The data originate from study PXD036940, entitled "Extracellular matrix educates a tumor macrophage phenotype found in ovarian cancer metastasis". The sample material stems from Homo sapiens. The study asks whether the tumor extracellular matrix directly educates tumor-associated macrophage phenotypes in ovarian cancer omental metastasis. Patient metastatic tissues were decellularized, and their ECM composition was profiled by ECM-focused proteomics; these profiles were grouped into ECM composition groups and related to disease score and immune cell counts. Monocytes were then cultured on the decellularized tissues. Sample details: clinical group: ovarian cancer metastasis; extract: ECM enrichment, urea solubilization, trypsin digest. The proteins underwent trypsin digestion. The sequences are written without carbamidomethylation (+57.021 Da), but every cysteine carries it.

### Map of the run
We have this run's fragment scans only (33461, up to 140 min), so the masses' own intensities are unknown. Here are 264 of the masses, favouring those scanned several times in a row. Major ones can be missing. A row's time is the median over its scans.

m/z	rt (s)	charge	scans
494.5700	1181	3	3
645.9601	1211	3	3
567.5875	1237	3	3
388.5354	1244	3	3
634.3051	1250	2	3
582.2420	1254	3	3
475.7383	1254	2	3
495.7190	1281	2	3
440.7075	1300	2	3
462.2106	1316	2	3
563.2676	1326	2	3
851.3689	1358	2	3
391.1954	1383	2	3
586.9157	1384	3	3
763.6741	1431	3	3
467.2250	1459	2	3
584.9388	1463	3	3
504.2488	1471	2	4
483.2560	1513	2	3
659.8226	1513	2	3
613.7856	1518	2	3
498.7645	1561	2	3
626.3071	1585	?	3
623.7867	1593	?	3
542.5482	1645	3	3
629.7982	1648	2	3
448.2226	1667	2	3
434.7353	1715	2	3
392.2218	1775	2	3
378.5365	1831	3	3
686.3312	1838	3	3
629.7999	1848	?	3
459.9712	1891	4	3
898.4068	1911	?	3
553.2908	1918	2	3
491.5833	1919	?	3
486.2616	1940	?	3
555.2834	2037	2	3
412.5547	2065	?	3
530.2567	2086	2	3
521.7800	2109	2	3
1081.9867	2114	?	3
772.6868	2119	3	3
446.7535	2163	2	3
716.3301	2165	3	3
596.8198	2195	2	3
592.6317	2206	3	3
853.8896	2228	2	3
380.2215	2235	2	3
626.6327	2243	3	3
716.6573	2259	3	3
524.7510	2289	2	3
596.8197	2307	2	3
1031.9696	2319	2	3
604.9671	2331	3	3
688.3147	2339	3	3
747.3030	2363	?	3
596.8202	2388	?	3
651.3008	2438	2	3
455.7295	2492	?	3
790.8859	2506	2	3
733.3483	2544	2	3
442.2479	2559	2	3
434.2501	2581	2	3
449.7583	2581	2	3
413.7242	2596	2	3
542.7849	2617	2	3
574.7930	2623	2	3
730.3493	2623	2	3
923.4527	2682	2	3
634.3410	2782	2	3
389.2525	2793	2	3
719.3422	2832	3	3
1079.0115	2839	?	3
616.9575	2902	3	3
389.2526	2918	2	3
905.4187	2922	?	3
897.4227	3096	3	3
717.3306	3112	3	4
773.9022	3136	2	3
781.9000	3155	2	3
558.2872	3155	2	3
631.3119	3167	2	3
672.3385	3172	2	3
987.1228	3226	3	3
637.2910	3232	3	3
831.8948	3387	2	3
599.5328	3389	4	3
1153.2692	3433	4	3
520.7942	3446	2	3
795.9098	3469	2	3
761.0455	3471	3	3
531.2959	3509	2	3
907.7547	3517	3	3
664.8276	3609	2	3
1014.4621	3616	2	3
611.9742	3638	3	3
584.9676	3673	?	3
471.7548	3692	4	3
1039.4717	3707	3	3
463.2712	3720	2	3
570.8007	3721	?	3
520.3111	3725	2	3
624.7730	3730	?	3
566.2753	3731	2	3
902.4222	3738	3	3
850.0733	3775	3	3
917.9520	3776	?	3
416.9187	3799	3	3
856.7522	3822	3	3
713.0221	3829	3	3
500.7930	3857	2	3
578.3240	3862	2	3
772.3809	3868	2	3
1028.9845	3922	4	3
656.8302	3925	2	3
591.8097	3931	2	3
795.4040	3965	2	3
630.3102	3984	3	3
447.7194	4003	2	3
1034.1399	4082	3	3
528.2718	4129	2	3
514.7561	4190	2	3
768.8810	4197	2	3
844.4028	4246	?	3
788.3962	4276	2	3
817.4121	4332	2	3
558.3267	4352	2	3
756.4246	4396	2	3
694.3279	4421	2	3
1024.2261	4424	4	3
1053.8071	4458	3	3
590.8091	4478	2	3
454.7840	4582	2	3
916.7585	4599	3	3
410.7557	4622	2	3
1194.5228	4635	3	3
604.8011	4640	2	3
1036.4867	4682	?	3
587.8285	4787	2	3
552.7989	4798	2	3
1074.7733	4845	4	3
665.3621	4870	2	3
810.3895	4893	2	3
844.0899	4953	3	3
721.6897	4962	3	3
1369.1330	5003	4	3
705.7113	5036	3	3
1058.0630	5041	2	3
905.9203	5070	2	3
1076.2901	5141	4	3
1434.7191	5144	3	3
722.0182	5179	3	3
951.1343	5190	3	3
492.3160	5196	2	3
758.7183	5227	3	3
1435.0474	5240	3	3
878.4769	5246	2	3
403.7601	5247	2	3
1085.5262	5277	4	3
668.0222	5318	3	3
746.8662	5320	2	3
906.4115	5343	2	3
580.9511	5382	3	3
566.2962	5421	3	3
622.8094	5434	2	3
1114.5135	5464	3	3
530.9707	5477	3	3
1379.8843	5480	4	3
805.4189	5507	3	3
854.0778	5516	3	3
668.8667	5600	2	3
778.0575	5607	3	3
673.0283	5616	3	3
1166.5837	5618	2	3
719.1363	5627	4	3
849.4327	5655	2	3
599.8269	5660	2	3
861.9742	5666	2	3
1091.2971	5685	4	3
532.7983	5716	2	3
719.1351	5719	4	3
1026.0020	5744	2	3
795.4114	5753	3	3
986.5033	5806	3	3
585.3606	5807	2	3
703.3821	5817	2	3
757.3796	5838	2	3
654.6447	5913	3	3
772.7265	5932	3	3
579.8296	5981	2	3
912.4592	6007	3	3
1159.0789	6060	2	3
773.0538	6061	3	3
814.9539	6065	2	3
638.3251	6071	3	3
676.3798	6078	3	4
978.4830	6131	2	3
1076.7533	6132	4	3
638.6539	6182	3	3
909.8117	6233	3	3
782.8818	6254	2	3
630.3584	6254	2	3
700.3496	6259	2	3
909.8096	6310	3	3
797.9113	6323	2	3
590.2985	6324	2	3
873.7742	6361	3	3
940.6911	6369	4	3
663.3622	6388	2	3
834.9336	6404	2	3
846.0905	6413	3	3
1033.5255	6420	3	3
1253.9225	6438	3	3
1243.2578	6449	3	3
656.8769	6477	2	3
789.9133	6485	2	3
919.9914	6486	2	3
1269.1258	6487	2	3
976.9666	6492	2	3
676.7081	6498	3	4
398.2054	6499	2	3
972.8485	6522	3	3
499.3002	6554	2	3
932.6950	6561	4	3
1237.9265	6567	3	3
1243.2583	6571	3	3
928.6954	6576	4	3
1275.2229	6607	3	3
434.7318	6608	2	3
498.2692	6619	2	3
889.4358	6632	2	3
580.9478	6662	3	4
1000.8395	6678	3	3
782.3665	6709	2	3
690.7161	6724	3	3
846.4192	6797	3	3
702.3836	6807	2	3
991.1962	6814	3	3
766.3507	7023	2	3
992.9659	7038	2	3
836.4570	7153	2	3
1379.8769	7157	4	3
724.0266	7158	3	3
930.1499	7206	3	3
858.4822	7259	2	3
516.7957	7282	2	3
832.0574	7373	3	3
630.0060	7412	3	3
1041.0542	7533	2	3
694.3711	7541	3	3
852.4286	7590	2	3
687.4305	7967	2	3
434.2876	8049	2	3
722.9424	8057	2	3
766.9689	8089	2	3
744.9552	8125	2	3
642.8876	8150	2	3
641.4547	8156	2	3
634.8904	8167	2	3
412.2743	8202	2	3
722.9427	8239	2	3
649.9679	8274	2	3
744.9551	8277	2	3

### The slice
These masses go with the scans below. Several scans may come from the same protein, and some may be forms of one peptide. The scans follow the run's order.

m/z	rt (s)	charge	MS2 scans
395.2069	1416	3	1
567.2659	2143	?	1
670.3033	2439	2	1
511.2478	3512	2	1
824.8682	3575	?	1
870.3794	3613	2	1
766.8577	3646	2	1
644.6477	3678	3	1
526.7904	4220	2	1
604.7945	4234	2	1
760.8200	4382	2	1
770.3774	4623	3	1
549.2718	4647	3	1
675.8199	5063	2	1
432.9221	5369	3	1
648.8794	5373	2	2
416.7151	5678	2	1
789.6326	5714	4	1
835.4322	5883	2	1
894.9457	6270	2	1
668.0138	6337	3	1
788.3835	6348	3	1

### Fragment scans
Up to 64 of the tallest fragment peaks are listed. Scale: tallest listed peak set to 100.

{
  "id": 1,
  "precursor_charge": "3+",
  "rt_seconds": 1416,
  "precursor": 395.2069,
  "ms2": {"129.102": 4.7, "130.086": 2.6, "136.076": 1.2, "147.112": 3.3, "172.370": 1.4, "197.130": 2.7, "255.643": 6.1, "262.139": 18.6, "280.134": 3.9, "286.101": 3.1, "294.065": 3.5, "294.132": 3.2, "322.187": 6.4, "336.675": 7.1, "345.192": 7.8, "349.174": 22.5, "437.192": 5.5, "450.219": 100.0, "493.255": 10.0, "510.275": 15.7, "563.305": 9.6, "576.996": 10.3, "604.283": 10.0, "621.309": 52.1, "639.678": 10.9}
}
Ions assigned:
| m/z | ion |
|---|---|
| 147.112 | y1 |
| 262.139 | y2 |
| 349.174 | y3 |
| 450.219 | y4 |
| 563.305 | y5 |
| 322.187 | b3 |
| 493.255 | b5 |
| 621.309 | b6 |
| 129.102 | y1-H2O |
| 130.086 | y1-NH3 |
| 604.283 | b6-NH3 |
| 437.192 | internal-HGNQ |
Top candidate: ALHGNQITSDK
Certainty: almost certain, 99%
Source protein: Fibromodulin (FMOD, Q06828)

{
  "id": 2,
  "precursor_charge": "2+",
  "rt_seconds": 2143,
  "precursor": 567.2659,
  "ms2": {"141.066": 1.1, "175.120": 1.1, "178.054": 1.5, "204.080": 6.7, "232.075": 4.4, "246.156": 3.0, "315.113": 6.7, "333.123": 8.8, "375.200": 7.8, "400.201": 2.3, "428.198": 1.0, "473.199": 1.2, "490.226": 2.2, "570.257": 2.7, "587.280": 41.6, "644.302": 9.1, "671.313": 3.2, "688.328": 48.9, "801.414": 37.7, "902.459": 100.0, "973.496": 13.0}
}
Ions assigned:
| m/z | ion |
|---|---|
| 175.120 | y1 |
| 246.156 | y2 |
| 375.200 | y3 |
| 490.226 | y4 |
| 587.280 | y5 |
| 688.328 | y6 |
| 801.414 | y7 |
| 902.459 | y8 |
| 973.496 | y9 |
| 232.075 | b2 |
| 333.123 | b3 |
| 644.302 | b6 |
| 473.199 | y4-NH3 |
| 570.257 | y5-NH3 |
| 315.113 | b3-H2O |
| 428.198 | b4-H2O |
| 204.080 | a2 |
Top candidate: CATITPDEAR
Certainty: almost certain, 99%
Source protein: Isocitrate dehydrogenase [NADP], mitochondrial (IDH2, P48735)

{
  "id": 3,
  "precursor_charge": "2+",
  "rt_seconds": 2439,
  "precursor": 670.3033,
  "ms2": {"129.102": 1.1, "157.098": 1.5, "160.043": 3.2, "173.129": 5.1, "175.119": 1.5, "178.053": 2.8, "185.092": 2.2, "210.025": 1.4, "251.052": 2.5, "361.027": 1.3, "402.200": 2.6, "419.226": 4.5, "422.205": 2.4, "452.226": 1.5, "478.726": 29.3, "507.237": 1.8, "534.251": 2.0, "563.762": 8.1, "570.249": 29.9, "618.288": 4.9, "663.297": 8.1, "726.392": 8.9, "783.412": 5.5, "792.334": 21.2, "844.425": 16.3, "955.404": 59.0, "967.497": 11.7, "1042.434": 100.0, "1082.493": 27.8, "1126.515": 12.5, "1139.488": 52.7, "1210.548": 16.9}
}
Ions assigned:
| m/z | ion |
|---|---|
| 419.226 | y4 |
| 534.251 | y5 |
| 663.297 | y6 |
| 792.334 | y7 |
| 955.404 | y8 |
| 1042.434 | y9 |
| 1139.488 | y10 |
| 570.249 | y10++ |
| 129.102 | y1-H2O |
| 402.200 | y4-NH3 |
| 173.129 | a2 |
| 157.098 | internal-PS-CO |
| 185.092 | internal-PS |
Top candidate: SLPSYEEDQGSK
Certainty: almost certain, 99%
Source protein: HIG1 domain family member 1A, mitochondrial (HIGD1A, Q9Y241)

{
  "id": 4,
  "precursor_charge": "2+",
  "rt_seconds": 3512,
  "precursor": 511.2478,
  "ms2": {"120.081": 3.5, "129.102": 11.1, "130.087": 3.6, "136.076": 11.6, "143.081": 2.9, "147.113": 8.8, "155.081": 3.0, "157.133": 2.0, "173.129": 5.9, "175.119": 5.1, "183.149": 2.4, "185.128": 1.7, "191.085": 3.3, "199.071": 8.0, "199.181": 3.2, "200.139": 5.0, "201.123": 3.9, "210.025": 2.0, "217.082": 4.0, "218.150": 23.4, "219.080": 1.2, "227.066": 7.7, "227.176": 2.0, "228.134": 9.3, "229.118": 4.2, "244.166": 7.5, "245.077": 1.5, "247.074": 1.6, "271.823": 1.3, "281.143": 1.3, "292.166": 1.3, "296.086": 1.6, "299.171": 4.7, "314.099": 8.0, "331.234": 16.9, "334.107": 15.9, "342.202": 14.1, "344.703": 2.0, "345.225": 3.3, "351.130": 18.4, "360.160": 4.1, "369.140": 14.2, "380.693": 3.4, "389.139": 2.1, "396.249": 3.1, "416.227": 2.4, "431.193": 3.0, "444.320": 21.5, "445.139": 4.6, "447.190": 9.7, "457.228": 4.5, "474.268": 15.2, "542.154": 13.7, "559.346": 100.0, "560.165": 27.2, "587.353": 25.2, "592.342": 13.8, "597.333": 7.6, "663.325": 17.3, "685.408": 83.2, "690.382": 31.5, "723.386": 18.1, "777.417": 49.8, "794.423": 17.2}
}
Ions assigned:
| m/z | ion |
|---|---|
| 147.113 | y1 |
| 218.150 | y2 |
| 331.234 | y3 |
| 444.320 | y4 |
| 559.346 | y5 |
| 690.382 | y6 |
| 777.417 | y7 |
| 245.077 | b2 |
| 129.102 | y1-H2O |
| 130.087 | y1-NH3 |
| 200.139 | y2-H2O |
| 201.123 | y2-NH3 |
| 227.066 | b2-H2O |
| 314.099 | b3-H2O |
| 445.139 | b4-H2O |
| 560.165 | b5-H2O |
| 217.082 | a2 |
| 157.133 | internal-IA-CO |
| 185.128 | internal-IA |
| 191.085 | internal-SM-CO |
| 199.181 | internal-LI-CO |
| 219.080 | internal-SM |
| 227.176 | internal-LI |
| 229.118 | internal-DL |
| 247.074 | internal-MD |
| 334.107 | internal-DSM |
| 342.202 | internal-DLI |
| 360.160 | internal-MDL |
| 447.190 | internal-SMDL |
Top candidate: EDSMDLIAK
Certainty: almost certain, 99%
Source protein: Citrate synthase, mitochondrial (CS, O75390)

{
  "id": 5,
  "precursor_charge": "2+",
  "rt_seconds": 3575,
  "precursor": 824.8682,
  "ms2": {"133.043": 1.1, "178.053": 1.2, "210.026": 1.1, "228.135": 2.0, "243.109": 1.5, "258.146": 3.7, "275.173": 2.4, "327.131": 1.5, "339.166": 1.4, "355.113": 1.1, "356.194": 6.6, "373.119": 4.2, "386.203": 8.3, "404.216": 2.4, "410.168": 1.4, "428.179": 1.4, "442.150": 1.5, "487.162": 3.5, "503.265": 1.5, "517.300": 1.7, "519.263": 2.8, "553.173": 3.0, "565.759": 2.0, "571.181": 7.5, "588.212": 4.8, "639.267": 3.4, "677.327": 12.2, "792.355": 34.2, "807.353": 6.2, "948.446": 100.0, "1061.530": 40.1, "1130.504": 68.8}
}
Ions assigned:
| m/z | ion |
|---|---|
| 275.173 | y2 |
| 404.216 | y3 |
| 517.300 | y4 |
| 677.327 | y5 |
| 792.355 | y6 |
| 948.446 | y8 |
| 1061.530 | y9 |
| 373.119 | b3 |
| 487.162 | b4 |
| 588.212 | b5 |
| 258.146 | y2-NH3 |
| 386.203 | y3-H2O |
| 355.113 | b3-H2O |
| 571.181 | b5-NH3 |
| 133.043 | a1 |
| 327.131 | internal-PDN |
| 428.179 | internal-PDNT |
Top candidate: CPDNTLGVDCIEQK
Certainty: almost certain, 99%
Source protein: Nidogen-1 (NID1, P14543)

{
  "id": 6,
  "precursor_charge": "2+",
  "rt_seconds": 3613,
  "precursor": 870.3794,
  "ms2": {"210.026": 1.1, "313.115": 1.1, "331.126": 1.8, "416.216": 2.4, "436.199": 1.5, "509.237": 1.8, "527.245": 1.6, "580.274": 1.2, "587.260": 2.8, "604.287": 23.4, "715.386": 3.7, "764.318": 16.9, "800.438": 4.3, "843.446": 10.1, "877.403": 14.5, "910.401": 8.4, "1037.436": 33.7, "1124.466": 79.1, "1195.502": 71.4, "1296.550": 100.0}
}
Ions assigned:
| m/z | ion |
|---|---|
| 436.199 | y3 |
| 604.287 | y5 |
| 764.318 | y6 |
| 877.403 | y7 |
| 1037.436 | y8 |
| 1124.466 | y9 |
| 1195.502 | y10 |
| 1296.550 | y11 |
| 331.126 | b4 |
| 587.260 | y5-NH3 |
| 313.115 | b4-H2O |
| 527.245 | b6-H2O |
Top candidate: SADGLTASCLCPATCR
Certainty: almost certain, 99%
Source protein: Agrin (AGRN, O00468)

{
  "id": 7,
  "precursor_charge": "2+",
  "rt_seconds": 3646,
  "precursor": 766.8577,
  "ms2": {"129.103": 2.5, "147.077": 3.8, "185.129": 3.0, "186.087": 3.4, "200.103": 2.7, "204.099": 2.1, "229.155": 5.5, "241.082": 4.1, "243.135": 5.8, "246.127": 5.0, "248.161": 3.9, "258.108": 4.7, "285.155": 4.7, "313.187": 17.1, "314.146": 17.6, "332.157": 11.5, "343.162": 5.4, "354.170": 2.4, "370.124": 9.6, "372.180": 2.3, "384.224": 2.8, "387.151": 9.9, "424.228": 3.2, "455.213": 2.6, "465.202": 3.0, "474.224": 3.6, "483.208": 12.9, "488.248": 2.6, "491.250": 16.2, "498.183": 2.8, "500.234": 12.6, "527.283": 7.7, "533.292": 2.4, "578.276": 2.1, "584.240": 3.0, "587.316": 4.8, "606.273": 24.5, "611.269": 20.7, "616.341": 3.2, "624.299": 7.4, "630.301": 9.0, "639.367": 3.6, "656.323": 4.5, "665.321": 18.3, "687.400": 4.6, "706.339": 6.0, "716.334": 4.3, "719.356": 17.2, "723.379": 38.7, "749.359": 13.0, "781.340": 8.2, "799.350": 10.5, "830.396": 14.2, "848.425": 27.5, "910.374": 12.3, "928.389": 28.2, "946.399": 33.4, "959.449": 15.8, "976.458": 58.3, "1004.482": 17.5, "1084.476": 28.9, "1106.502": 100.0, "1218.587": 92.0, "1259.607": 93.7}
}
Ions assigned:
| m/z | ion |
|---|---|
| 147.077 | y2 |
| 204.099 | y3 |
| 332.157 | y4 |
| 488.248 | y6 |
| 587.316 | y7 |
| 258.108 | b2 |
| 387.151 | b3 |
| 500.234 | b4 |
| 946.399 | b8 |
| 186.087 | y3-H2O |
| 314.146 | y4-H2O |
| 241.082 | b2-NH3 |
| 370.124 | b3-NH3 |
| 483.208 | b4-NH3 |
| 611.269 | b5-H2O |
| 799.350 | b7-H2O |
| 928.389 | b8-H2O |
| 1084.476 | b10-H2O |
| 285.155 | internal-GVQ |
| 372.180 | internal-EEL |
| 384.224 | internal-VGVQ |
Top candidate: QEELESTEVGVQGGA
Certainty: almost certain, 99%
Source protein: EH domain-containing protein 2 (EHD2, Q9NZN4)

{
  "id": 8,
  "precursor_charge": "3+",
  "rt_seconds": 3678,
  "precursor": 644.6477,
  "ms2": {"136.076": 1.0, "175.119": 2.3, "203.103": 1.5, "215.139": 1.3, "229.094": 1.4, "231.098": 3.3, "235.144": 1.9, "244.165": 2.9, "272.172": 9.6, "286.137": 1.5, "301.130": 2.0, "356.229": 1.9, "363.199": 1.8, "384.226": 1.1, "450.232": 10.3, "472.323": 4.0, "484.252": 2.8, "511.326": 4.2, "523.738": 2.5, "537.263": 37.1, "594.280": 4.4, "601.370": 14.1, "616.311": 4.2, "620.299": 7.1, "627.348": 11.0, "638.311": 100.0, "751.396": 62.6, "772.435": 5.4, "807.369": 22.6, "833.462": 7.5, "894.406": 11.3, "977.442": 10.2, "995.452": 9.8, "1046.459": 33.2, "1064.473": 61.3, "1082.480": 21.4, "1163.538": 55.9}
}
Ions assigned:
| m/z | ion |
|---|---|
| 175.119 | y1 |
| 363.199 | y3 |
| 450.232 | y4 |
| 537.263 | y5 |
| 638.311 | y6 |
| 751.396 | y7 |
| 231.098 | b2 |
| 807.369 | b6 |
| 894.406 | b7 |
| 995.452 | b8 |
| 1082.480 | b9 |
| 620.299 | y6-H2O |
| 977.442 | b8-H2O |
| 1064.473 | b9-H2O |
| 1163.538 | b10-H2O |
| 203.103 | a2 |
| 215.139 | internal-IT |
| 301.130 | internal-YH |
| 136.076 | imm(Y) |
Top candidate: TELYHYSTSVITSSSTR
Certainty: almost certain, 99%
Source protein: Nidogen-1 (NID1, P14543)

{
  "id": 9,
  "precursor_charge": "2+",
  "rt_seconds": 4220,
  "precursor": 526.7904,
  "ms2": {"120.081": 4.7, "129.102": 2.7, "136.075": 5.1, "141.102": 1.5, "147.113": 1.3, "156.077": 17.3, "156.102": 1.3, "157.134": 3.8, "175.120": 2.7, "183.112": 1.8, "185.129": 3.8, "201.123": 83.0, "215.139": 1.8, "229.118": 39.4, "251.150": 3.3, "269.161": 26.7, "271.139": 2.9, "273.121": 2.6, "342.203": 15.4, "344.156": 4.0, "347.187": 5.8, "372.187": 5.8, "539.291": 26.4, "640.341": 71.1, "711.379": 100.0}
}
Ions assigned:
| m/z | ion |
|---|---|
| 156.077 | y1 |
| 269.161 | y2 |
| 539.291 | y5 |
| 640.341 | y6 |
| 711.379 | y7 |
| 229.118 | b2 |
| 342.203 | b3 |
| 251.150 | y2-H2O |
| 347.187 | y7-H2O++ |
| 201.123 | a2 |
| 157.134 | internal-LA-CO |
| 185.129 | internal-LA |
| 271.139 | internal-NGV |
| 273.121 | internal-TNG |
| 344.156 | internal-ATNG |
| 372.187 | internal-TNGV |
Top candidate: DILATNGVIH
Certainty: almost certain, 99%
Source protein: Transforming growth factor-beta-induced protein ig-h3 (TGFBI, Q15582) (or a close relative)

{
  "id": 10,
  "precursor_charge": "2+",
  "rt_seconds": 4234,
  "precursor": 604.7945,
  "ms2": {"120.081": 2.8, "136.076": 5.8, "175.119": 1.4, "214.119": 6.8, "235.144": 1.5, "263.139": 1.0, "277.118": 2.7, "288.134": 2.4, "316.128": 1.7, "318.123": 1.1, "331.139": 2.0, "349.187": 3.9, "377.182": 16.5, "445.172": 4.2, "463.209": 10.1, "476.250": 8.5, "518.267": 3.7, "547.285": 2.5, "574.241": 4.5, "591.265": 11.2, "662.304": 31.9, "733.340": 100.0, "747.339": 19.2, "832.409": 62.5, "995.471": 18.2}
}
Ions assigned:
| m/z | ion |
|---|---|
| 175.119 | y1 |
| 463.209 | y4 |
| 591.265 | y5 |
| 662.304 | y6 |
| 733.340 | y7 |
| 832.409 | y8 |
| 995.471 | y9 |
| 214.119 | b2 |
| 377.182 | b3 |
| 476.250 | b4 |
| 547.285 | b5 |
| 318.123 | y2-NH3 |
| 574.241 | y5-NH3 |
| 349.187 | a3 |
| 235.144 | internal-YV-CO |
| 263.139 | internal-YV |
| 136.076 | imm(Y) |
Top candidate: (+43.01)-GLYVAAQGACR
Certainty: highly likely, 85%
Source protein: Agrin (AGRN, O00468)

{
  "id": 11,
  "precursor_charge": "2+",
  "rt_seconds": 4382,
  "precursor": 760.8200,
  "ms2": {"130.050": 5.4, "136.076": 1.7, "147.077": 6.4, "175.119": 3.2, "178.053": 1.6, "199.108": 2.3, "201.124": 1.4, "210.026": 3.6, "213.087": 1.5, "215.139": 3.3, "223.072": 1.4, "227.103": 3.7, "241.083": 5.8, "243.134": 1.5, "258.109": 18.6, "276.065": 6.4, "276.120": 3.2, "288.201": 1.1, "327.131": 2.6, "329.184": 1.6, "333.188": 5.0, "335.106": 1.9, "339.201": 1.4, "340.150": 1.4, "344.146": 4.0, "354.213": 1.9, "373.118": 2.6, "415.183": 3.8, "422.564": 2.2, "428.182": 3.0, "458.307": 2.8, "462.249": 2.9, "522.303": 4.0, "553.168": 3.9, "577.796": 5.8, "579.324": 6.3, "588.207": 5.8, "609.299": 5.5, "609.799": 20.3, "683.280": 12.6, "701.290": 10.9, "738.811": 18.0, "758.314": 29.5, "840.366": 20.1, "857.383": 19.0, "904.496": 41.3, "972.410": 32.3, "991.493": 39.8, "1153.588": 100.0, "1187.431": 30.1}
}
Against scan 5, the neutral mass is about 128.10 Da lighter. The peaks in common include that scan's b3 and b5. Shifted by that mass: that scan's y2 to 147.077 (y1 here), y3 to 276.120 (y2 here).
Ions assigned:
| m/z | ion |
|---|---|
| 147.077 | y1 |
| 276.120 | y2 |
| 373.118 | b3 |
| 588.207 | b5 |
| 701.290 | b6 |
| 758.314 | b7 |
| 857.383 | b8 |
| 972.410 | b9 |
| 130.050 | y1-NH3 |
| 258.109 | y2-H2O |
| 683.280 | b6-H2O |
| 327.131 | internal-PDN |
| 329.184 | internal-NTL |
Top candidate: CPDNTLGVDCIEQ
Certainty: almost certain, 98%
Source protein: Nidogen-1 (NID1, P14543)

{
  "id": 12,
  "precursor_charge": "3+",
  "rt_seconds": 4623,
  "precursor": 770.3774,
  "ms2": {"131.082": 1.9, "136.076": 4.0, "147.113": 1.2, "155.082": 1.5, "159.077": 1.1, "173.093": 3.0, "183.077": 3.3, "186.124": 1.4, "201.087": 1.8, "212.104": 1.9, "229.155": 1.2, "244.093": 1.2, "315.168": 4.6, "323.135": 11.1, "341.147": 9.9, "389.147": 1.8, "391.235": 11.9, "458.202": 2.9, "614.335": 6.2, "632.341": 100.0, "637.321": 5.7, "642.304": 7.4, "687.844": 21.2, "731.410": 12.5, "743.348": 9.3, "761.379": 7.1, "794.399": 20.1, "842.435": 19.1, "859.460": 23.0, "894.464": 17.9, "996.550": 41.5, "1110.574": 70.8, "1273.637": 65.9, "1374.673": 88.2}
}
Ions assigned:
| m/z | ion |
|---|---|
| 147.113 | y1 |
| 391.235 | y3 |
| 632.341 | y6 |
| 731.410 | y7 |
| 859.460 | y8 |
| 1110.574 | y11 |
| 1273.637 | y12 |
| 637.321 | y12++ |
| 1374.673 | y13 |
| 687.844 | y13++ |
| 794.399 | y15++ |
| 894.464 | y17++ |
| 201.087 | b2 |
| 614.335 | y6-H2O |
| 842.435 | y8-NH3 |
| 183.077 | b2-H2O |
| 341.147 | b4-H2O |
| 173.093 | a2 |
| 131.082 | internal-GT-CO |
| 155.082 | internal-PG |
| 159.077 | internal-GT |
| 315.168 | internal-SLN |
| 136.076 | imm(Y) |
Top candidate: EAGTYSLNVTYGGHQVPGSPFK
Certainty: almost certain, 99%
Source protein: Filamin-A (FLNA, P21333)

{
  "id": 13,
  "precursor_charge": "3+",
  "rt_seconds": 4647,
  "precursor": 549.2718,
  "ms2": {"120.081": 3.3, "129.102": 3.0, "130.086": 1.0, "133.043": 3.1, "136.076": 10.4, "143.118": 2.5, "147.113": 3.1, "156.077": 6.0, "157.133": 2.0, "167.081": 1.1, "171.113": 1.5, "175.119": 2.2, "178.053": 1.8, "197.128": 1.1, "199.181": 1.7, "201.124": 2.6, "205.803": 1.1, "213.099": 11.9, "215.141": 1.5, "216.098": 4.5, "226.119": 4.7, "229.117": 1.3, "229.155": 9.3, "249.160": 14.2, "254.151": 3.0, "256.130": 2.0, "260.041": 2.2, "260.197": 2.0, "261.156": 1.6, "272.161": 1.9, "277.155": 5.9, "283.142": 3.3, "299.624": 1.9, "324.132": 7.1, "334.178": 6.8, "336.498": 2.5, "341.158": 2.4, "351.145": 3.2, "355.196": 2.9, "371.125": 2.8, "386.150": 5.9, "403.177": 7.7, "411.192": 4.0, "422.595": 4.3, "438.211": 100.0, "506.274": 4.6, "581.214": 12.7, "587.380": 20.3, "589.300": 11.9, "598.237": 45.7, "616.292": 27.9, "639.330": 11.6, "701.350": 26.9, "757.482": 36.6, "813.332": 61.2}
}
Ions assigned:
| m/z | ion |
|---|---|
| 156.077 | y1 |
| 213.099 | y2 |
| 341.158 | y3 |
| 438.211 | y4 |
| 598.237 | y5 |
| 299.624 | y5++ |
| 813.332 | y7 |
| 277.155 | b2 |
| 334.178 | b3 |
| 324.132 | y3-NH3 |
| 581.214 | y5-NH3 |
| 249.160 | a2 |
| 143.118 | internal-GI-CO |
| 171.113 | internal-GI |
| 197.128 | internal-IT-H2O |
| 201.124 | internal-LS |
| 215.141 | internal-IT |
| 216.098 | internal-SQ |
| 226.119 | internal-PQ |
| 254.151 | internal-GIT-H2O |
| 272.161 | internal-GIT |
| 283.142 | internal-PQG |
| 386.150 | internal-QCP |
| 133.043 | imm(C(cam)) |
| 136.076 | imm(Y) |
Top candidate: LYGITTALSQCPQGH
Certainty: almost certain, 99%
Source protein: Nidogen-1 (NID1, P14543)

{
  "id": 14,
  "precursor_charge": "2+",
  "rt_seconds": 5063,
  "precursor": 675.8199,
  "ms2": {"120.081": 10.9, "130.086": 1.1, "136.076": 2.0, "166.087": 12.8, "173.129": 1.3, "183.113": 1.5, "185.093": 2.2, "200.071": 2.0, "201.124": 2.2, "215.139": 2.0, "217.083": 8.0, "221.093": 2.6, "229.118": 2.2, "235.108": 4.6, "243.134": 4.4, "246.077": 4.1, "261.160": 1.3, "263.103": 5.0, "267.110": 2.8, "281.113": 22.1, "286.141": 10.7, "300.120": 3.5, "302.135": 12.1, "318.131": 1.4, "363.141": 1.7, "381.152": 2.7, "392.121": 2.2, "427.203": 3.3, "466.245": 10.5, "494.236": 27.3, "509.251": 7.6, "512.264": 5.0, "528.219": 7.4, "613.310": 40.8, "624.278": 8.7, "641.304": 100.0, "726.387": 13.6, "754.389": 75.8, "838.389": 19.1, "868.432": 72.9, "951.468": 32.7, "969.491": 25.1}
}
Ions assigned:
| m/z | ion |
|---|---|
| 166.087 | y1 |
| 281.113 | y2 |
| 494.236 | b4 |
| 641.304 | b5 |
| 754.389 | b6 |
| 868.432 | b7 |
| 263.103 | y2-H2O |
| 624.278 | b5-NH3 |
| 951.468 | b8-H2O |
| 466.245 | a4 |
| 613.310 | a5 |
| 217.083 | internal-TD |
| 261.160 | internal-FL |
| 267.110 | internal-EH |
| 300.120 | internal-TTD-H2O |
| 318.131 | internal-TTD |
| 363.141 | internal-NEH-H2O |
| 381.152 | internal-NEH |
| 512.264 | internal-HFLN |
| 528.219 | internal-NEHF |
| 120.081 | imm(F) |
Top candidate: LNEHFLNTTDF
Certainty: almost certain, 98%
Source protein: Isocitrate dehydrogenase [NADP], mitochondrial (IDH2, P48735)

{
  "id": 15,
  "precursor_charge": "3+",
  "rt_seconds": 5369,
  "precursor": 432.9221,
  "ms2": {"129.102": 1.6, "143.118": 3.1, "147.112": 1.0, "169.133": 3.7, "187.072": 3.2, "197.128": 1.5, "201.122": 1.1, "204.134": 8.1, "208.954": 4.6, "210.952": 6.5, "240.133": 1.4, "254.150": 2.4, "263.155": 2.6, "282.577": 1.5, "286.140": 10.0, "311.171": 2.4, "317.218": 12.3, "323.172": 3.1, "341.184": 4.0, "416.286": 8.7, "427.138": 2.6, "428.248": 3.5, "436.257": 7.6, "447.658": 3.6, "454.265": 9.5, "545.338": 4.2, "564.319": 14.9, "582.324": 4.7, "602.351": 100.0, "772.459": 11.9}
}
Ions assigned:
| m/z | ion |
|---|---|
| 147.112 | y1 |
| 204.134 | y2 |
| 317.218 | y3 |
| 416.286 | y4 |
| 602.351 | y6 |
| 772.459 | y8 |
| 197.128 | b2 |
| 254.150 | b3 |
| 341.184 | b4 |
| 454.265 | b5 |
| 582.324 | b7 |
| 129.102 | y1-H2O |
| 323.172 | b4-H2O |
| 436.257 | b5-H2O |
| 564.319 | b7-H2O |
| 169.133 | a2 |
| 187.072 | internal-GE |
| 201.122 | internal-SL |
| 286.140 | internal-GEV |
Top candidate: PVGSLAGIGEVLGK
Certainty: almost certain, 99%
Source protein: Barrier-to-autointegration factor (BANF1, O75531)

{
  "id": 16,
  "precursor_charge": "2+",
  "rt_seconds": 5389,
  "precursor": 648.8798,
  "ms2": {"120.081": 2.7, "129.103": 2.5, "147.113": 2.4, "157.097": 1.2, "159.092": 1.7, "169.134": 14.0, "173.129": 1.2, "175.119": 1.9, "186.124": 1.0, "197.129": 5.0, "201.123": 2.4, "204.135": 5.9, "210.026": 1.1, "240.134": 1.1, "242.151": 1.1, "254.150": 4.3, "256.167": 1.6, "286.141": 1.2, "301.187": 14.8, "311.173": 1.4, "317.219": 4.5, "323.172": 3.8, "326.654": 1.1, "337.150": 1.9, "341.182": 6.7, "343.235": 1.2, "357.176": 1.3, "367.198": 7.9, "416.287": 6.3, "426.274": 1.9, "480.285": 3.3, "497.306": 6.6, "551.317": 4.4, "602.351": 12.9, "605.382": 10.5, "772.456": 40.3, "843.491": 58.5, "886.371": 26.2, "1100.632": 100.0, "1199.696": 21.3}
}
Same neutral mass as scan 15, in a different charge state and at about the same time. Recurring here: that scan's b3, b4, y1, y2, y3, y4, y6 and y8.
Ions assigned:
| m/z | ion |
|---|---|
| 147.113 | y1 |
| 204.135 | y2 |
| 317.219 | y3 |
| 416.287 | y4 |
| 602.351 | y6 |
| 772.456 | y8 |
| 843.491 | y9 |
| 1100.632 | y12 |
| 1199.696 | y13 |
| 197.129 | b2 |
| 254.150 | b3 |
| 341.182 | b4 |
| 129.103 | y1-H2O |
| 186.124 | y2-H2O |
| 323.172 | b4-H2O |
| 169.134 | a2 |
| 157.097 | internal-VG |
| 173.129 | internal-SL-CO |
| 201.123 | internal-SL |
| 242.151 | internal-LAG |
| 286.141 | internal-GEV |
| 357.176 | internal-GIGE |
Top candidate: PVGSLAGIGEVLGK
Certainty: almost certain, 99%
Source protein: Barrier-to-autointegration factor (BANF1, O75531)

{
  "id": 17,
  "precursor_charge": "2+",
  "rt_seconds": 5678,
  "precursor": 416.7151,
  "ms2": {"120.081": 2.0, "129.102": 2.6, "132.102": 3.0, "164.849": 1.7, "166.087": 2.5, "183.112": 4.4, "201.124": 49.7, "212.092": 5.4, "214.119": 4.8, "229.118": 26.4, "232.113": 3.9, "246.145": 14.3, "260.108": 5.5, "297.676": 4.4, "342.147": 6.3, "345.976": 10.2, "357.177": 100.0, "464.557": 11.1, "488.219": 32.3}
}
Ions assigned:
| m/z | ion |
|---|---|
| 132.102 | y1 |
| 246.145 | y2 |
| 229.118 | b2 |
| 357.177 | b3 |
| 488.219 | b4 |
| 201.124 | a2 |
| 214.119 | internal-VN |
| 232.113 | internal-QM-CO |
| 260.108 | internal-QM |
Top candidate: DLQMVNI
Certainty: highly likely, 95%
Source protein: Prohibitin-2 (PHB2, Q99623)

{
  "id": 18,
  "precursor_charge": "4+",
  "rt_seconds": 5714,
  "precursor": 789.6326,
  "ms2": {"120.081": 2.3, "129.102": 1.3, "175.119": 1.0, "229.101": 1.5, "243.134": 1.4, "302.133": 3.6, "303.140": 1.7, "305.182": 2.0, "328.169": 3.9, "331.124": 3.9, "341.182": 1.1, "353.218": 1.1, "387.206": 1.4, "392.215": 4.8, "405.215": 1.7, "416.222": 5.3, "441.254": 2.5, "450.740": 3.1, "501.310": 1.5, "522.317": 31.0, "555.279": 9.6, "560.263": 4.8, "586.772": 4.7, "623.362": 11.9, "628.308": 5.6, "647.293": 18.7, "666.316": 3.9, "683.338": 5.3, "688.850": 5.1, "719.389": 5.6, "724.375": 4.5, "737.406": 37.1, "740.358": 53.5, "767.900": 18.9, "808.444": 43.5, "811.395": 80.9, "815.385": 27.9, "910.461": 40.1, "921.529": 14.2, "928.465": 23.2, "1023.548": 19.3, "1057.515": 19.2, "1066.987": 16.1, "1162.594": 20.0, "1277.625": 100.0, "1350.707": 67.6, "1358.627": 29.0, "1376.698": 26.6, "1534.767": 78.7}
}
Ions assigned:
| m/z | ion |
|---|---|
| 305.182 | y3 |
| 392.215 | y4 |
| 555.279 | y5 |
| 683.338 | y6 |
| 740.358 | y7 |
| 811.395 | y8 |
| 910.461 | y9 |
| 1023.548 | y10 |
| 1350.707 | y13 |
| 560.263 | b5 |
| 647.293 | b6 |
| 815.385 | b8 |
| 928.465 | b9 |
| 1057.515 | b10 |
| 586.772 | b11++ |
| 1066.987 | b20++ |
| 129.102 | y1-H2O |
| 666.316 | y6-NH3 |
| 229.101 | internal-PM |
| 243.134 | internal-LE |
| 328.169 | internal-PMV |
| 441.254 | internal-PMVL |
| 120.081 | imm(F) |
Top candidate: FGAFHSPALEDADFDGKPMVLVAGQYSTGK
Certainty: almost certain, 99%
Source protein: EH domain-containing protein 2 (EHD2, Q9NZN4)

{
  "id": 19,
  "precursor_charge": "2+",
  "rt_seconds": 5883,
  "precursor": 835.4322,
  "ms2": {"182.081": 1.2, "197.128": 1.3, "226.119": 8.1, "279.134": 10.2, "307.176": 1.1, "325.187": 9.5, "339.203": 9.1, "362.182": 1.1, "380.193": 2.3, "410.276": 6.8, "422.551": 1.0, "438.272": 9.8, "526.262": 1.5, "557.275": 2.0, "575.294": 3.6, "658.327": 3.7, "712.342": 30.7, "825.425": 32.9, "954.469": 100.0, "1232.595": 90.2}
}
Ions assigned:
| m/z | ion |
|---|---|
| 182.081 | y1 |
| 279.134 | y2 |
| 658.327 | y5 |
| 1232.595 | y11 |
| 197.128 | b2 |
| 325.187 | b3 |
| 438.272 | b4 |
| 307.176 | b3-H2O |
| 410.276 | a4 |
| 339.203 | internal-PQI |
| 362.182 | internal-HIE-H2O |
| 380.193 | internal-HIE |
Top candidate: VPQIPFGSSVHIEPY
Certainty: highly likely, 90%
Source protein: Nidogen-1 (NID1, P14543)

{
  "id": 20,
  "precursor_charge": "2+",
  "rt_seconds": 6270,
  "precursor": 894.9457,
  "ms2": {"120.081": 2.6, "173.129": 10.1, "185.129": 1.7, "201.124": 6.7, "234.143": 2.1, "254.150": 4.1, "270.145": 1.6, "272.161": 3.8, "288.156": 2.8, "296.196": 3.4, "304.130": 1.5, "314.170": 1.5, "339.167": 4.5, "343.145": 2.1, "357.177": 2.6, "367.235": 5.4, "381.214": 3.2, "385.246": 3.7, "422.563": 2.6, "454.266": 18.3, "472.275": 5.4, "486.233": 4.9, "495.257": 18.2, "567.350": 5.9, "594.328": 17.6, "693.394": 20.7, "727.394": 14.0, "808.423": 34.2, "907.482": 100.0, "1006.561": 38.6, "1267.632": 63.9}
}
Ions assigned:
| m/z | ion |
|---|---|
| 234.143 | y2 |
| 381.214 | y3 |
| 495.257 | y4 |
| 594.328 | y5 |
| 693.394 | y6 |
| 808.423 | y7 |
| 907.482 | y8 |
| 1006.561 | y9 |
| 1267.632 | y11 |
| 201.124 | b2 |
| 288.156 | b3 |
| 270.145 | b3-H2O |
| 357.177 | b4-H2O |
| 173.129 | a2 |
| 314.170 | internal-VVD |
| 120.081 | imm(F) |
Top candidate: SISSFCTVVDVVNFSK
Certainty: almost certain, 99%
Source protein: Fibromodulin (FMOD, Q06828)

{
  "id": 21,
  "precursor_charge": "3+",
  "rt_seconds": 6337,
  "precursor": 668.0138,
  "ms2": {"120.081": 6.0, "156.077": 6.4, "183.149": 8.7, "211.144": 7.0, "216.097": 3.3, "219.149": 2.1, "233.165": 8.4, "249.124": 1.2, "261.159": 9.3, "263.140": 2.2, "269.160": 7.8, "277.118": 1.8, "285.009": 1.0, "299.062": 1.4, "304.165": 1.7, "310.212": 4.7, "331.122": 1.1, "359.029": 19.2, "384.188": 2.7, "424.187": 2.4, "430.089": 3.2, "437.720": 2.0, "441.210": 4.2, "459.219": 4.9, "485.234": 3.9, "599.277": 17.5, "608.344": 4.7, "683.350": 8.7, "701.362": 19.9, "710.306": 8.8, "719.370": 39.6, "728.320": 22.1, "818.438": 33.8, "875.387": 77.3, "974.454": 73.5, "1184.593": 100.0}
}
Ions assigned:
| m/z | ion |
|---|---|
| 156.077 | y1 |
| 269.160 | y2 |
| 384.188 | y3 |
| 485.234 | y4 |
| 599.277 | y5 |
| 728.320 | y6 |
| 875.387 | y7 |
| 974.454 | y8 |
| 1184.593 | y10 |
| 261.159 | b2 |
| 719.370 | b7 |
| 818.438 | b8 |
| 710.306 | y6-H2O |
| 701.362 | b7-H2O |
| 233.165 | a2 |
| 183.149 | internal-PI-CO |
| 211.144 | internal-PI |
| 216.097 | internal-SQ |
| 249.124 | internal-FE-CO |
| 277.118 | internal-FE |
| 304.165 | internal-FVG |
| 310.212 | internal-VPI |
| 331.122 | internal-NTD |
| 120.081 | imm(F) |
Top candidate: IFVGSSQVPIVFENTDLH
Certainty: almost certain, 99%
Source protein: Nidogen-1 (NID1, P14543)

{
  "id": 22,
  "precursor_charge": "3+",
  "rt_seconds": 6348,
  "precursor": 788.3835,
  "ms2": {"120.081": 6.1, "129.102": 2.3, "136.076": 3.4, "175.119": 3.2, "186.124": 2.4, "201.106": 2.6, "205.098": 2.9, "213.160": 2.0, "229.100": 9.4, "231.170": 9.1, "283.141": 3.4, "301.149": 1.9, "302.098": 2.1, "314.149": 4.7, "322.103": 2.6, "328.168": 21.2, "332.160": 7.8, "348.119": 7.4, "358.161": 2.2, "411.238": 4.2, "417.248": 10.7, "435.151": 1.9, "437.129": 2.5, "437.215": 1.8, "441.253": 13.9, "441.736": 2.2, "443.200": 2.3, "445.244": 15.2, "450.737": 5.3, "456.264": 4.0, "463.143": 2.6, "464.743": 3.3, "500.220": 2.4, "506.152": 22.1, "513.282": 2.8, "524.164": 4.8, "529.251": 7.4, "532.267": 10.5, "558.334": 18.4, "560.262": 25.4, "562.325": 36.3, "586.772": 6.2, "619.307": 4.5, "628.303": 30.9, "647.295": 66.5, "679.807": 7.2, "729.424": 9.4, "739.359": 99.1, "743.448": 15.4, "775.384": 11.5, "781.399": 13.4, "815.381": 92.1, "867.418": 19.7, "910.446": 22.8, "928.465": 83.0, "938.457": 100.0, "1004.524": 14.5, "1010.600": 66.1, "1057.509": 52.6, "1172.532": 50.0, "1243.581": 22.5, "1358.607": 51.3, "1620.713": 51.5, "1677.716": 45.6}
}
Against scan 18, this peptide measures about 792.37 Da lighter. Recurring here: scan 18's b5, b6, b8, b9, b10 and b11++. Shifted by that mass: that scan's y10 to 231.170 (y2 here), y13 to 558.334 (y5 here).
Ions assigned:
| m/z | ion |
|---|---|
| 231.170 | y2 |
| 558.334 | y5 |
| 743.448 | y7 |
| 739.359 | y21+++ |
| 205.098 | b2 |
| 560.262 | b5 |
| 647.295 | b6 |
| 815.381 | b8 |
| 928.465 | b9 |
| 464.743 | b9++ |
| 1057.509 | b10 |
| 529.251 | b10++ |
| 1172.532 | b11 |
| 586.772 | b11++ |
| 1243.581 | b12 |
| 1358.607 | b13 |
| 679.807 | b13++ |
| 1620.713 | b15 |
| 1677.716 | b16 |
| 213.160 | y2-H2O |
| 910.446 | b9-H2O |
| 532.267 | a5 |
| 186.124 | internal-GK |
| 201.106 | internal-PM-CO |
| 229.100 | internal-PM |
| 301.149 | internal-DGK |
| 302.098 | internal-DAD |
| 328.168 | internal-PMV |
| 358.161 | internal-LED |
| 435.151 | internal-DFDG |
| 441.253 | internal-PMVL |
| 456.264 | internal-KPMV |
| 120.081 | imm(F) |
Top candidate: FGAFHSPALEDADFDGKPMVLV
Certainty: almost certain, 99%
Source protein: EH domain-containing protein 2 (EHD2, Q9NZN4)

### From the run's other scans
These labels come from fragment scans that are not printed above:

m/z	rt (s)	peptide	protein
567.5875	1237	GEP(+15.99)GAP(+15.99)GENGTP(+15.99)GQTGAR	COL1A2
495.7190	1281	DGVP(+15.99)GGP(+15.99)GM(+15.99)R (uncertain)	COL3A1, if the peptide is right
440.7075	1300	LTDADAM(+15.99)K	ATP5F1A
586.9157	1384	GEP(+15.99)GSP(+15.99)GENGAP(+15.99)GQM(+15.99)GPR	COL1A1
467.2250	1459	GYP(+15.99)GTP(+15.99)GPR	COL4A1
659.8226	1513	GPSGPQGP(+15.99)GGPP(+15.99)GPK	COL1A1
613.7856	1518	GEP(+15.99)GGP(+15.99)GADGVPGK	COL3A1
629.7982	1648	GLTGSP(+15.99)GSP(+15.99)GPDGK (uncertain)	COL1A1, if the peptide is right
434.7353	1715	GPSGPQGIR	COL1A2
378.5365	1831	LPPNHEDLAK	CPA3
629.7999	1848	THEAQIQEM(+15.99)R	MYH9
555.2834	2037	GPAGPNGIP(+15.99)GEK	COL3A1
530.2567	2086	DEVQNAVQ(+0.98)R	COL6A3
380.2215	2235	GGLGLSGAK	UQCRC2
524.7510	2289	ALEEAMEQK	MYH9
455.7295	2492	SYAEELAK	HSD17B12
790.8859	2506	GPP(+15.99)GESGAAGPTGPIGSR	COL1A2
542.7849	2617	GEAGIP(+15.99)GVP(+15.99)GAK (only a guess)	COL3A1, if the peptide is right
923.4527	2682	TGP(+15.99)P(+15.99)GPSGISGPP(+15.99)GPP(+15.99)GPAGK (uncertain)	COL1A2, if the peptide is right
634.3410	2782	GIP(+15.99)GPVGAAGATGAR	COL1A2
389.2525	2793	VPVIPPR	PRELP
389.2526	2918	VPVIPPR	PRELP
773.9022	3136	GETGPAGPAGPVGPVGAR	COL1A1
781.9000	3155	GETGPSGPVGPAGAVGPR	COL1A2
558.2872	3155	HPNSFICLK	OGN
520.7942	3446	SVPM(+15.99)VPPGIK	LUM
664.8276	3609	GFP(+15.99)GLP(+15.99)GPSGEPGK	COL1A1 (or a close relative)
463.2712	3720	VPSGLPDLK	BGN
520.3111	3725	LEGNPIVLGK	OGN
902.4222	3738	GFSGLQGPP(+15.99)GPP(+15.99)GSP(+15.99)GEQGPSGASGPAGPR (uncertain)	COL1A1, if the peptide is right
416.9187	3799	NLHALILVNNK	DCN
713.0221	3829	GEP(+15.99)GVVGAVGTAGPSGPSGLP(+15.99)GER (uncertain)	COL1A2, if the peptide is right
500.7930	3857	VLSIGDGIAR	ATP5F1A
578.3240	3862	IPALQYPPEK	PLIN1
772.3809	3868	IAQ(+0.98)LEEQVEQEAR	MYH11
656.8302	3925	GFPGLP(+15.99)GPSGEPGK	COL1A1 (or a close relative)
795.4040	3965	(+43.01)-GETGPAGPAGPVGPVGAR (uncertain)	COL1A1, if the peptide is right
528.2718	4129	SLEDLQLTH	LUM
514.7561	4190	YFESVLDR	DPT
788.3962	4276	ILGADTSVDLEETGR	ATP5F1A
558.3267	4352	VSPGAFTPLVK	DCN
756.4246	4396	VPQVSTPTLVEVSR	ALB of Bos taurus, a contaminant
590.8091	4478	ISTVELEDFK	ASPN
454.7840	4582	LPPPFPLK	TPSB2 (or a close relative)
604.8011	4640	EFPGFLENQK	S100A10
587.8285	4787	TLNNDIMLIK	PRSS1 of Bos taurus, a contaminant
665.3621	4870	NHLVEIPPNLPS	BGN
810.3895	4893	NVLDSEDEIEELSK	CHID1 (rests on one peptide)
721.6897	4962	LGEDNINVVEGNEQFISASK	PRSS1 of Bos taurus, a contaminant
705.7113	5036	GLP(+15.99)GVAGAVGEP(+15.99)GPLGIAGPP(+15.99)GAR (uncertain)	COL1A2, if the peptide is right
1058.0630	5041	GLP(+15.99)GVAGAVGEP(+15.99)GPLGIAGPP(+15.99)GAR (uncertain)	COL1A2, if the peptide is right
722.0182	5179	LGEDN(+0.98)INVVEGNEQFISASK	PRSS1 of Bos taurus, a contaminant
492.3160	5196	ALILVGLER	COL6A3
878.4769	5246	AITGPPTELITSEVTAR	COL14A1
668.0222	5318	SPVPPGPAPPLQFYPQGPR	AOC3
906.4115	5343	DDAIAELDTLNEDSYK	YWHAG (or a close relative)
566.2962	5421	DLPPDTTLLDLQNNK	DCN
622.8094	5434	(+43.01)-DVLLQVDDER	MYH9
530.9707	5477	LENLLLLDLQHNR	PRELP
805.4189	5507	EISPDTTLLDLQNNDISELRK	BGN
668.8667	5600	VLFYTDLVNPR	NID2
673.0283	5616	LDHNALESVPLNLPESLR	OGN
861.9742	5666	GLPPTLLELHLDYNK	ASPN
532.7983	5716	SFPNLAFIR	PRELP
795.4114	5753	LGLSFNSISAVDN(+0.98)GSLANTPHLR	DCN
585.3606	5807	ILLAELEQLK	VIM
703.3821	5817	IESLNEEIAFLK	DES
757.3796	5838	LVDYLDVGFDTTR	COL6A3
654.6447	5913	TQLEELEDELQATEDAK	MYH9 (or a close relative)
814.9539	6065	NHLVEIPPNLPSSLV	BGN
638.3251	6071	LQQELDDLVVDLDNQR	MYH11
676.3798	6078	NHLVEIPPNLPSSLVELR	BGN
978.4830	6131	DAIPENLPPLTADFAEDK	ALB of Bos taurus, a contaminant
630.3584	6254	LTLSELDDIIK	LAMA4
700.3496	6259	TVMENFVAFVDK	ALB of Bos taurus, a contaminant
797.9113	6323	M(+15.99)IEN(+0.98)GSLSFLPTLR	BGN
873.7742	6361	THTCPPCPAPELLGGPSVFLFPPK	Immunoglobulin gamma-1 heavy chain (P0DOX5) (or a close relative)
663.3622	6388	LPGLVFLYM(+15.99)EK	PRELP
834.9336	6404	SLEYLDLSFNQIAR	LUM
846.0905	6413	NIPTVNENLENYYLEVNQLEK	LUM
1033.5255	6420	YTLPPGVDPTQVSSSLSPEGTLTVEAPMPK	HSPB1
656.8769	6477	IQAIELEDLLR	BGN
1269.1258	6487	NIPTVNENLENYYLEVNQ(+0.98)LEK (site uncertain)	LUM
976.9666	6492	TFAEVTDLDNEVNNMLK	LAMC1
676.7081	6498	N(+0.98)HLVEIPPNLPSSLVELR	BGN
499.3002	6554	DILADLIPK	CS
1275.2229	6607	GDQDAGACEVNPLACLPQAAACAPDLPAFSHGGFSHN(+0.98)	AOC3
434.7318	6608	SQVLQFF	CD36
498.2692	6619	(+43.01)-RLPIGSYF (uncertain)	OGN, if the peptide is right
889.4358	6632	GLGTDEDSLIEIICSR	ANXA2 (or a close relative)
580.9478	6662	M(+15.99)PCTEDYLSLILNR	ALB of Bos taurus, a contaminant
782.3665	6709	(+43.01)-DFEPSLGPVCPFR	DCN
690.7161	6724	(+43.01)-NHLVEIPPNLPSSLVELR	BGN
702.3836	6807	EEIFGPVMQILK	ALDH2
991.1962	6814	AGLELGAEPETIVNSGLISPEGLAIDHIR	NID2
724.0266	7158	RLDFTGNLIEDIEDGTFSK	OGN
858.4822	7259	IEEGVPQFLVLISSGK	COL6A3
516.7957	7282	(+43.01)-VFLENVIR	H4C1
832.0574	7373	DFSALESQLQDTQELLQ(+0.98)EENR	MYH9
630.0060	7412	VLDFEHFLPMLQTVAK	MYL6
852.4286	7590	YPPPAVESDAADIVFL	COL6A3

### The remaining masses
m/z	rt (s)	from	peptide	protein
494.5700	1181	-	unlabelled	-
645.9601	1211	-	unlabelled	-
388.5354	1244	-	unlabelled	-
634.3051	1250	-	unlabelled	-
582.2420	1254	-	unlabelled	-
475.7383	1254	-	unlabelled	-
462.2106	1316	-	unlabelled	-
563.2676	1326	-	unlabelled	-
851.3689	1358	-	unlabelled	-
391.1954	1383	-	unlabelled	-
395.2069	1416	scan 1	ALHGNQITSDK	FMOD
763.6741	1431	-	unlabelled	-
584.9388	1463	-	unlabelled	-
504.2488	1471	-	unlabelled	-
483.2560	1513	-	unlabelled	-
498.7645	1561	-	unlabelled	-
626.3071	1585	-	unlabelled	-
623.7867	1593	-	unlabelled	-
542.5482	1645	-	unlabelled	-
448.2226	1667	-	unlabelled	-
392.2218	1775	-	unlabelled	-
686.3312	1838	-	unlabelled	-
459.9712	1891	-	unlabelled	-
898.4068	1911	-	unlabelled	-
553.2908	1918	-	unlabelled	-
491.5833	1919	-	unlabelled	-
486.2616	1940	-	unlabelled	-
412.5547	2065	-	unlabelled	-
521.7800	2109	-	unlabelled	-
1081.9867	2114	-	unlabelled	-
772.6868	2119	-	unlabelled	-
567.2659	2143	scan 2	CATITPDEAR	IDH2
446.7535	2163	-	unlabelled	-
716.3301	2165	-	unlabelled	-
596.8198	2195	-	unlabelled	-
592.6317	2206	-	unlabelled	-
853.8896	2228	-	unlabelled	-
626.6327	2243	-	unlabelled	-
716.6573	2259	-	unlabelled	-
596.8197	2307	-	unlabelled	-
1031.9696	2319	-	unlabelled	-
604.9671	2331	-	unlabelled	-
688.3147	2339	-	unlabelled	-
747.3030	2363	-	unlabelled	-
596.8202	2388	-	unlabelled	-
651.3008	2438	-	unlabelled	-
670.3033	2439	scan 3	SLPSYEEDQGSK	HIGD1A
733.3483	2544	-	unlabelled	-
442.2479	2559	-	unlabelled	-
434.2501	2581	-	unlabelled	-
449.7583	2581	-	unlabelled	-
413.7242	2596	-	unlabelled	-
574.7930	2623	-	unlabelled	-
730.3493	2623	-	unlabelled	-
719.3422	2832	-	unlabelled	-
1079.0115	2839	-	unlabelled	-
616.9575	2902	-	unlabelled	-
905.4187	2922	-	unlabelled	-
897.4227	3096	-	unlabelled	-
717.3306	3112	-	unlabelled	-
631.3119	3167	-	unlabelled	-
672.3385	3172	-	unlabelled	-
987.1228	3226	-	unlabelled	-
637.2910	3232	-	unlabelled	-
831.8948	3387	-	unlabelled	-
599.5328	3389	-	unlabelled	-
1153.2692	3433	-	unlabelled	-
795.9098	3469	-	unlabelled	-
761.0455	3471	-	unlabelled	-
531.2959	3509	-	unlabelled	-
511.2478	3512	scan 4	EDSMDLIAK	CS
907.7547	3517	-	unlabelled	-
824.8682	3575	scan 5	CPDNTLGVDCIEQK	NID1
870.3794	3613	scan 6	SADGLTASCLCPATCR	AGRN
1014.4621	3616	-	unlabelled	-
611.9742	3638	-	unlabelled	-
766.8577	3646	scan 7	QEELESTEVGVQGGA	EHD2
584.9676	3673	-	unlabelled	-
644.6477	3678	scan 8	TELYHYSTSVITSSSTR	NID1
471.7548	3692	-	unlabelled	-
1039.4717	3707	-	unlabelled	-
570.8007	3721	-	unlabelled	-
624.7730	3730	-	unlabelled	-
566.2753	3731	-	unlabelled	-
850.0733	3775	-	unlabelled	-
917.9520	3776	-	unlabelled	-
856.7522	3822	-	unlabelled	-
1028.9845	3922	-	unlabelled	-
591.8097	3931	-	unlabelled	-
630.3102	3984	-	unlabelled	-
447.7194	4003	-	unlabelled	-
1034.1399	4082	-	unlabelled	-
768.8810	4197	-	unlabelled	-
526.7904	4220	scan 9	DILATNGVIH	TGFBI (or a close relative)
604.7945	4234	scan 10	(+43.01)-GLYVAAQGACR	AGRN
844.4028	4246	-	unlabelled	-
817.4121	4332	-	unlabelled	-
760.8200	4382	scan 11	CPDNTLGVDCIEQ	NID1
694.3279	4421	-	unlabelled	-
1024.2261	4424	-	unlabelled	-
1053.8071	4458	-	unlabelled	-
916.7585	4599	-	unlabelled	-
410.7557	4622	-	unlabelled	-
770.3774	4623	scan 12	EAGTYSLNVTYGGHQVPGSPFK	FLNA
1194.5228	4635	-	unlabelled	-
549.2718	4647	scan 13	LYGITTALSQCPQGH	NID1
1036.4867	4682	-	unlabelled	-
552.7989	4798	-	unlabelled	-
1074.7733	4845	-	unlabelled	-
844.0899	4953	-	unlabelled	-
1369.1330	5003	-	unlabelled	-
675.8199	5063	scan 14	LNEHFLNTTDF	IDH2
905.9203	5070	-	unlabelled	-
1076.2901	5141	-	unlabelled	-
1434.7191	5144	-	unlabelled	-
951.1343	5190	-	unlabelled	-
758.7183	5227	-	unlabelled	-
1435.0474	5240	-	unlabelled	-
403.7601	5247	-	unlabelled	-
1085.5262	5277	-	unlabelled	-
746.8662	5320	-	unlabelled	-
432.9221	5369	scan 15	PVGSLAGIGEVLGK	BANF1
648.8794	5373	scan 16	PVGSLAGIGEVLGK	BANF1
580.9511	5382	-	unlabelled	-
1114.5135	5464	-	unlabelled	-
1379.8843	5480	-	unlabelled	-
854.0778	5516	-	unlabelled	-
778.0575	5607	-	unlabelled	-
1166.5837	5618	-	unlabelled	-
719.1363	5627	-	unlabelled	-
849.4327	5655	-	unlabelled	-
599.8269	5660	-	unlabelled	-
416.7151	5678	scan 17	DLQMVNI	PHB2
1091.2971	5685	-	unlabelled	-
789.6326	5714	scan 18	FGAFHSPALEDADFDGKPMVLVAGQYSTGK	EHD2
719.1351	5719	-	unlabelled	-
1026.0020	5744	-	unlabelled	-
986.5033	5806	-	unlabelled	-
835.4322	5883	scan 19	VPQIPFGSSVHIEPY	NID1
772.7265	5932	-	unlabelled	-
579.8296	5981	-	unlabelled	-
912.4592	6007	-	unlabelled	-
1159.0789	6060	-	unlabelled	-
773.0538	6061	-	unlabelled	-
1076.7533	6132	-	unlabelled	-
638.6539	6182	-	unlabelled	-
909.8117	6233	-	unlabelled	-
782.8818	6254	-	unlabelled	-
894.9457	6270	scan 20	SISSFCTVVDVVNFSK	FMOD
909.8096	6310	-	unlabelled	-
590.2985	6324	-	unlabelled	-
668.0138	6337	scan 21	IFVGSSQVPIVFENTDLH	NID1
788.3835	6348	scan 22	FGAFHSPALEDADFDGKPMVLV	EHD2
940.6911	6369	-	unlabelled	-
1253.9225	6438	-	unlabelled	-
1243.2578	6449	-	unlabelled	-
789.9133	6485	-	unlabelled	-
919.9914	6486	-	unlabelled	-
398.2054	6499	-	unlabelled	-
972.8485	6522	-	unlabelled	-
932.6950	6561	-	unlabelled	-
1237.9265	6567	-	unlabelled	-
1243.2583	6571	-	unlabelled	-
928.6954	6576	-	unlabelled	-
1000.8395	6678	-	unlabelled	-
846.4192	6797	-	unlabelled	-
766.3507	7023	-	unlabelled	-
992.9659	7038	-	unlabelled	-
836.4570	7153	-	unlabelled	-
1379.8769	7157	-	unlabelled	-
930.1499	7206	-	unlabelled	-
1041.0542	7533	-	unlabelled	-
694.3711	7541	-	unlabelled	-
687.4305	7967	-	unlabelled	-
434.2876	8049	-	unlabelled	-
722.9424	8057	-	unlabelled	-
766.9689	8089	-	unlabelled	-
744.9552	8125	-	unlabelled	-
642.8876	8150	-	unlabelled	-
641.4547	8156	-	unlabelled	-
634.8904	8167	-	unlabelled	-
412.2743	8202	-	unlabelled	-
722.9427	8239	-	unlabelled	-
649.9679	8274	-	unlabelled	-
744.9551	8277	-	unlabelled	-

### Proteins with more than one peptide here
- Scans 1 and 20: 2 peptides of Fibromodulin (FMOD, Q06828). These scans cover residues 135-145 and 329-344 of its 376 residues.
- Scans 2 and 14: 2 peptides of Isocitrate dehydrogenase [NADP], mitochondrial (IDH2, P48735). These scans cover residues 113-122 and 427-437 of its 452 residues.
- Scans 5, 8, 11, 13, 19 and 21: 6 peptides of Nidogen-1 (NID1, P14543). These scans cover residues 442-459, 556-587, 1195-1209 and 1234-1247 of its 1247 residues.
- Scans 6 and 10: 2 peptides of Agrin (AGRN, O00468). These scans cover residues 262-277 and 741-751 of its 2068 residues.
- Scans 7, 18 and 22: 3 peptides of EH domain-containing protein 2 (EHD2, Q9NZN4). These scans cover residues 42-71 and 399-413 of its 543 residues.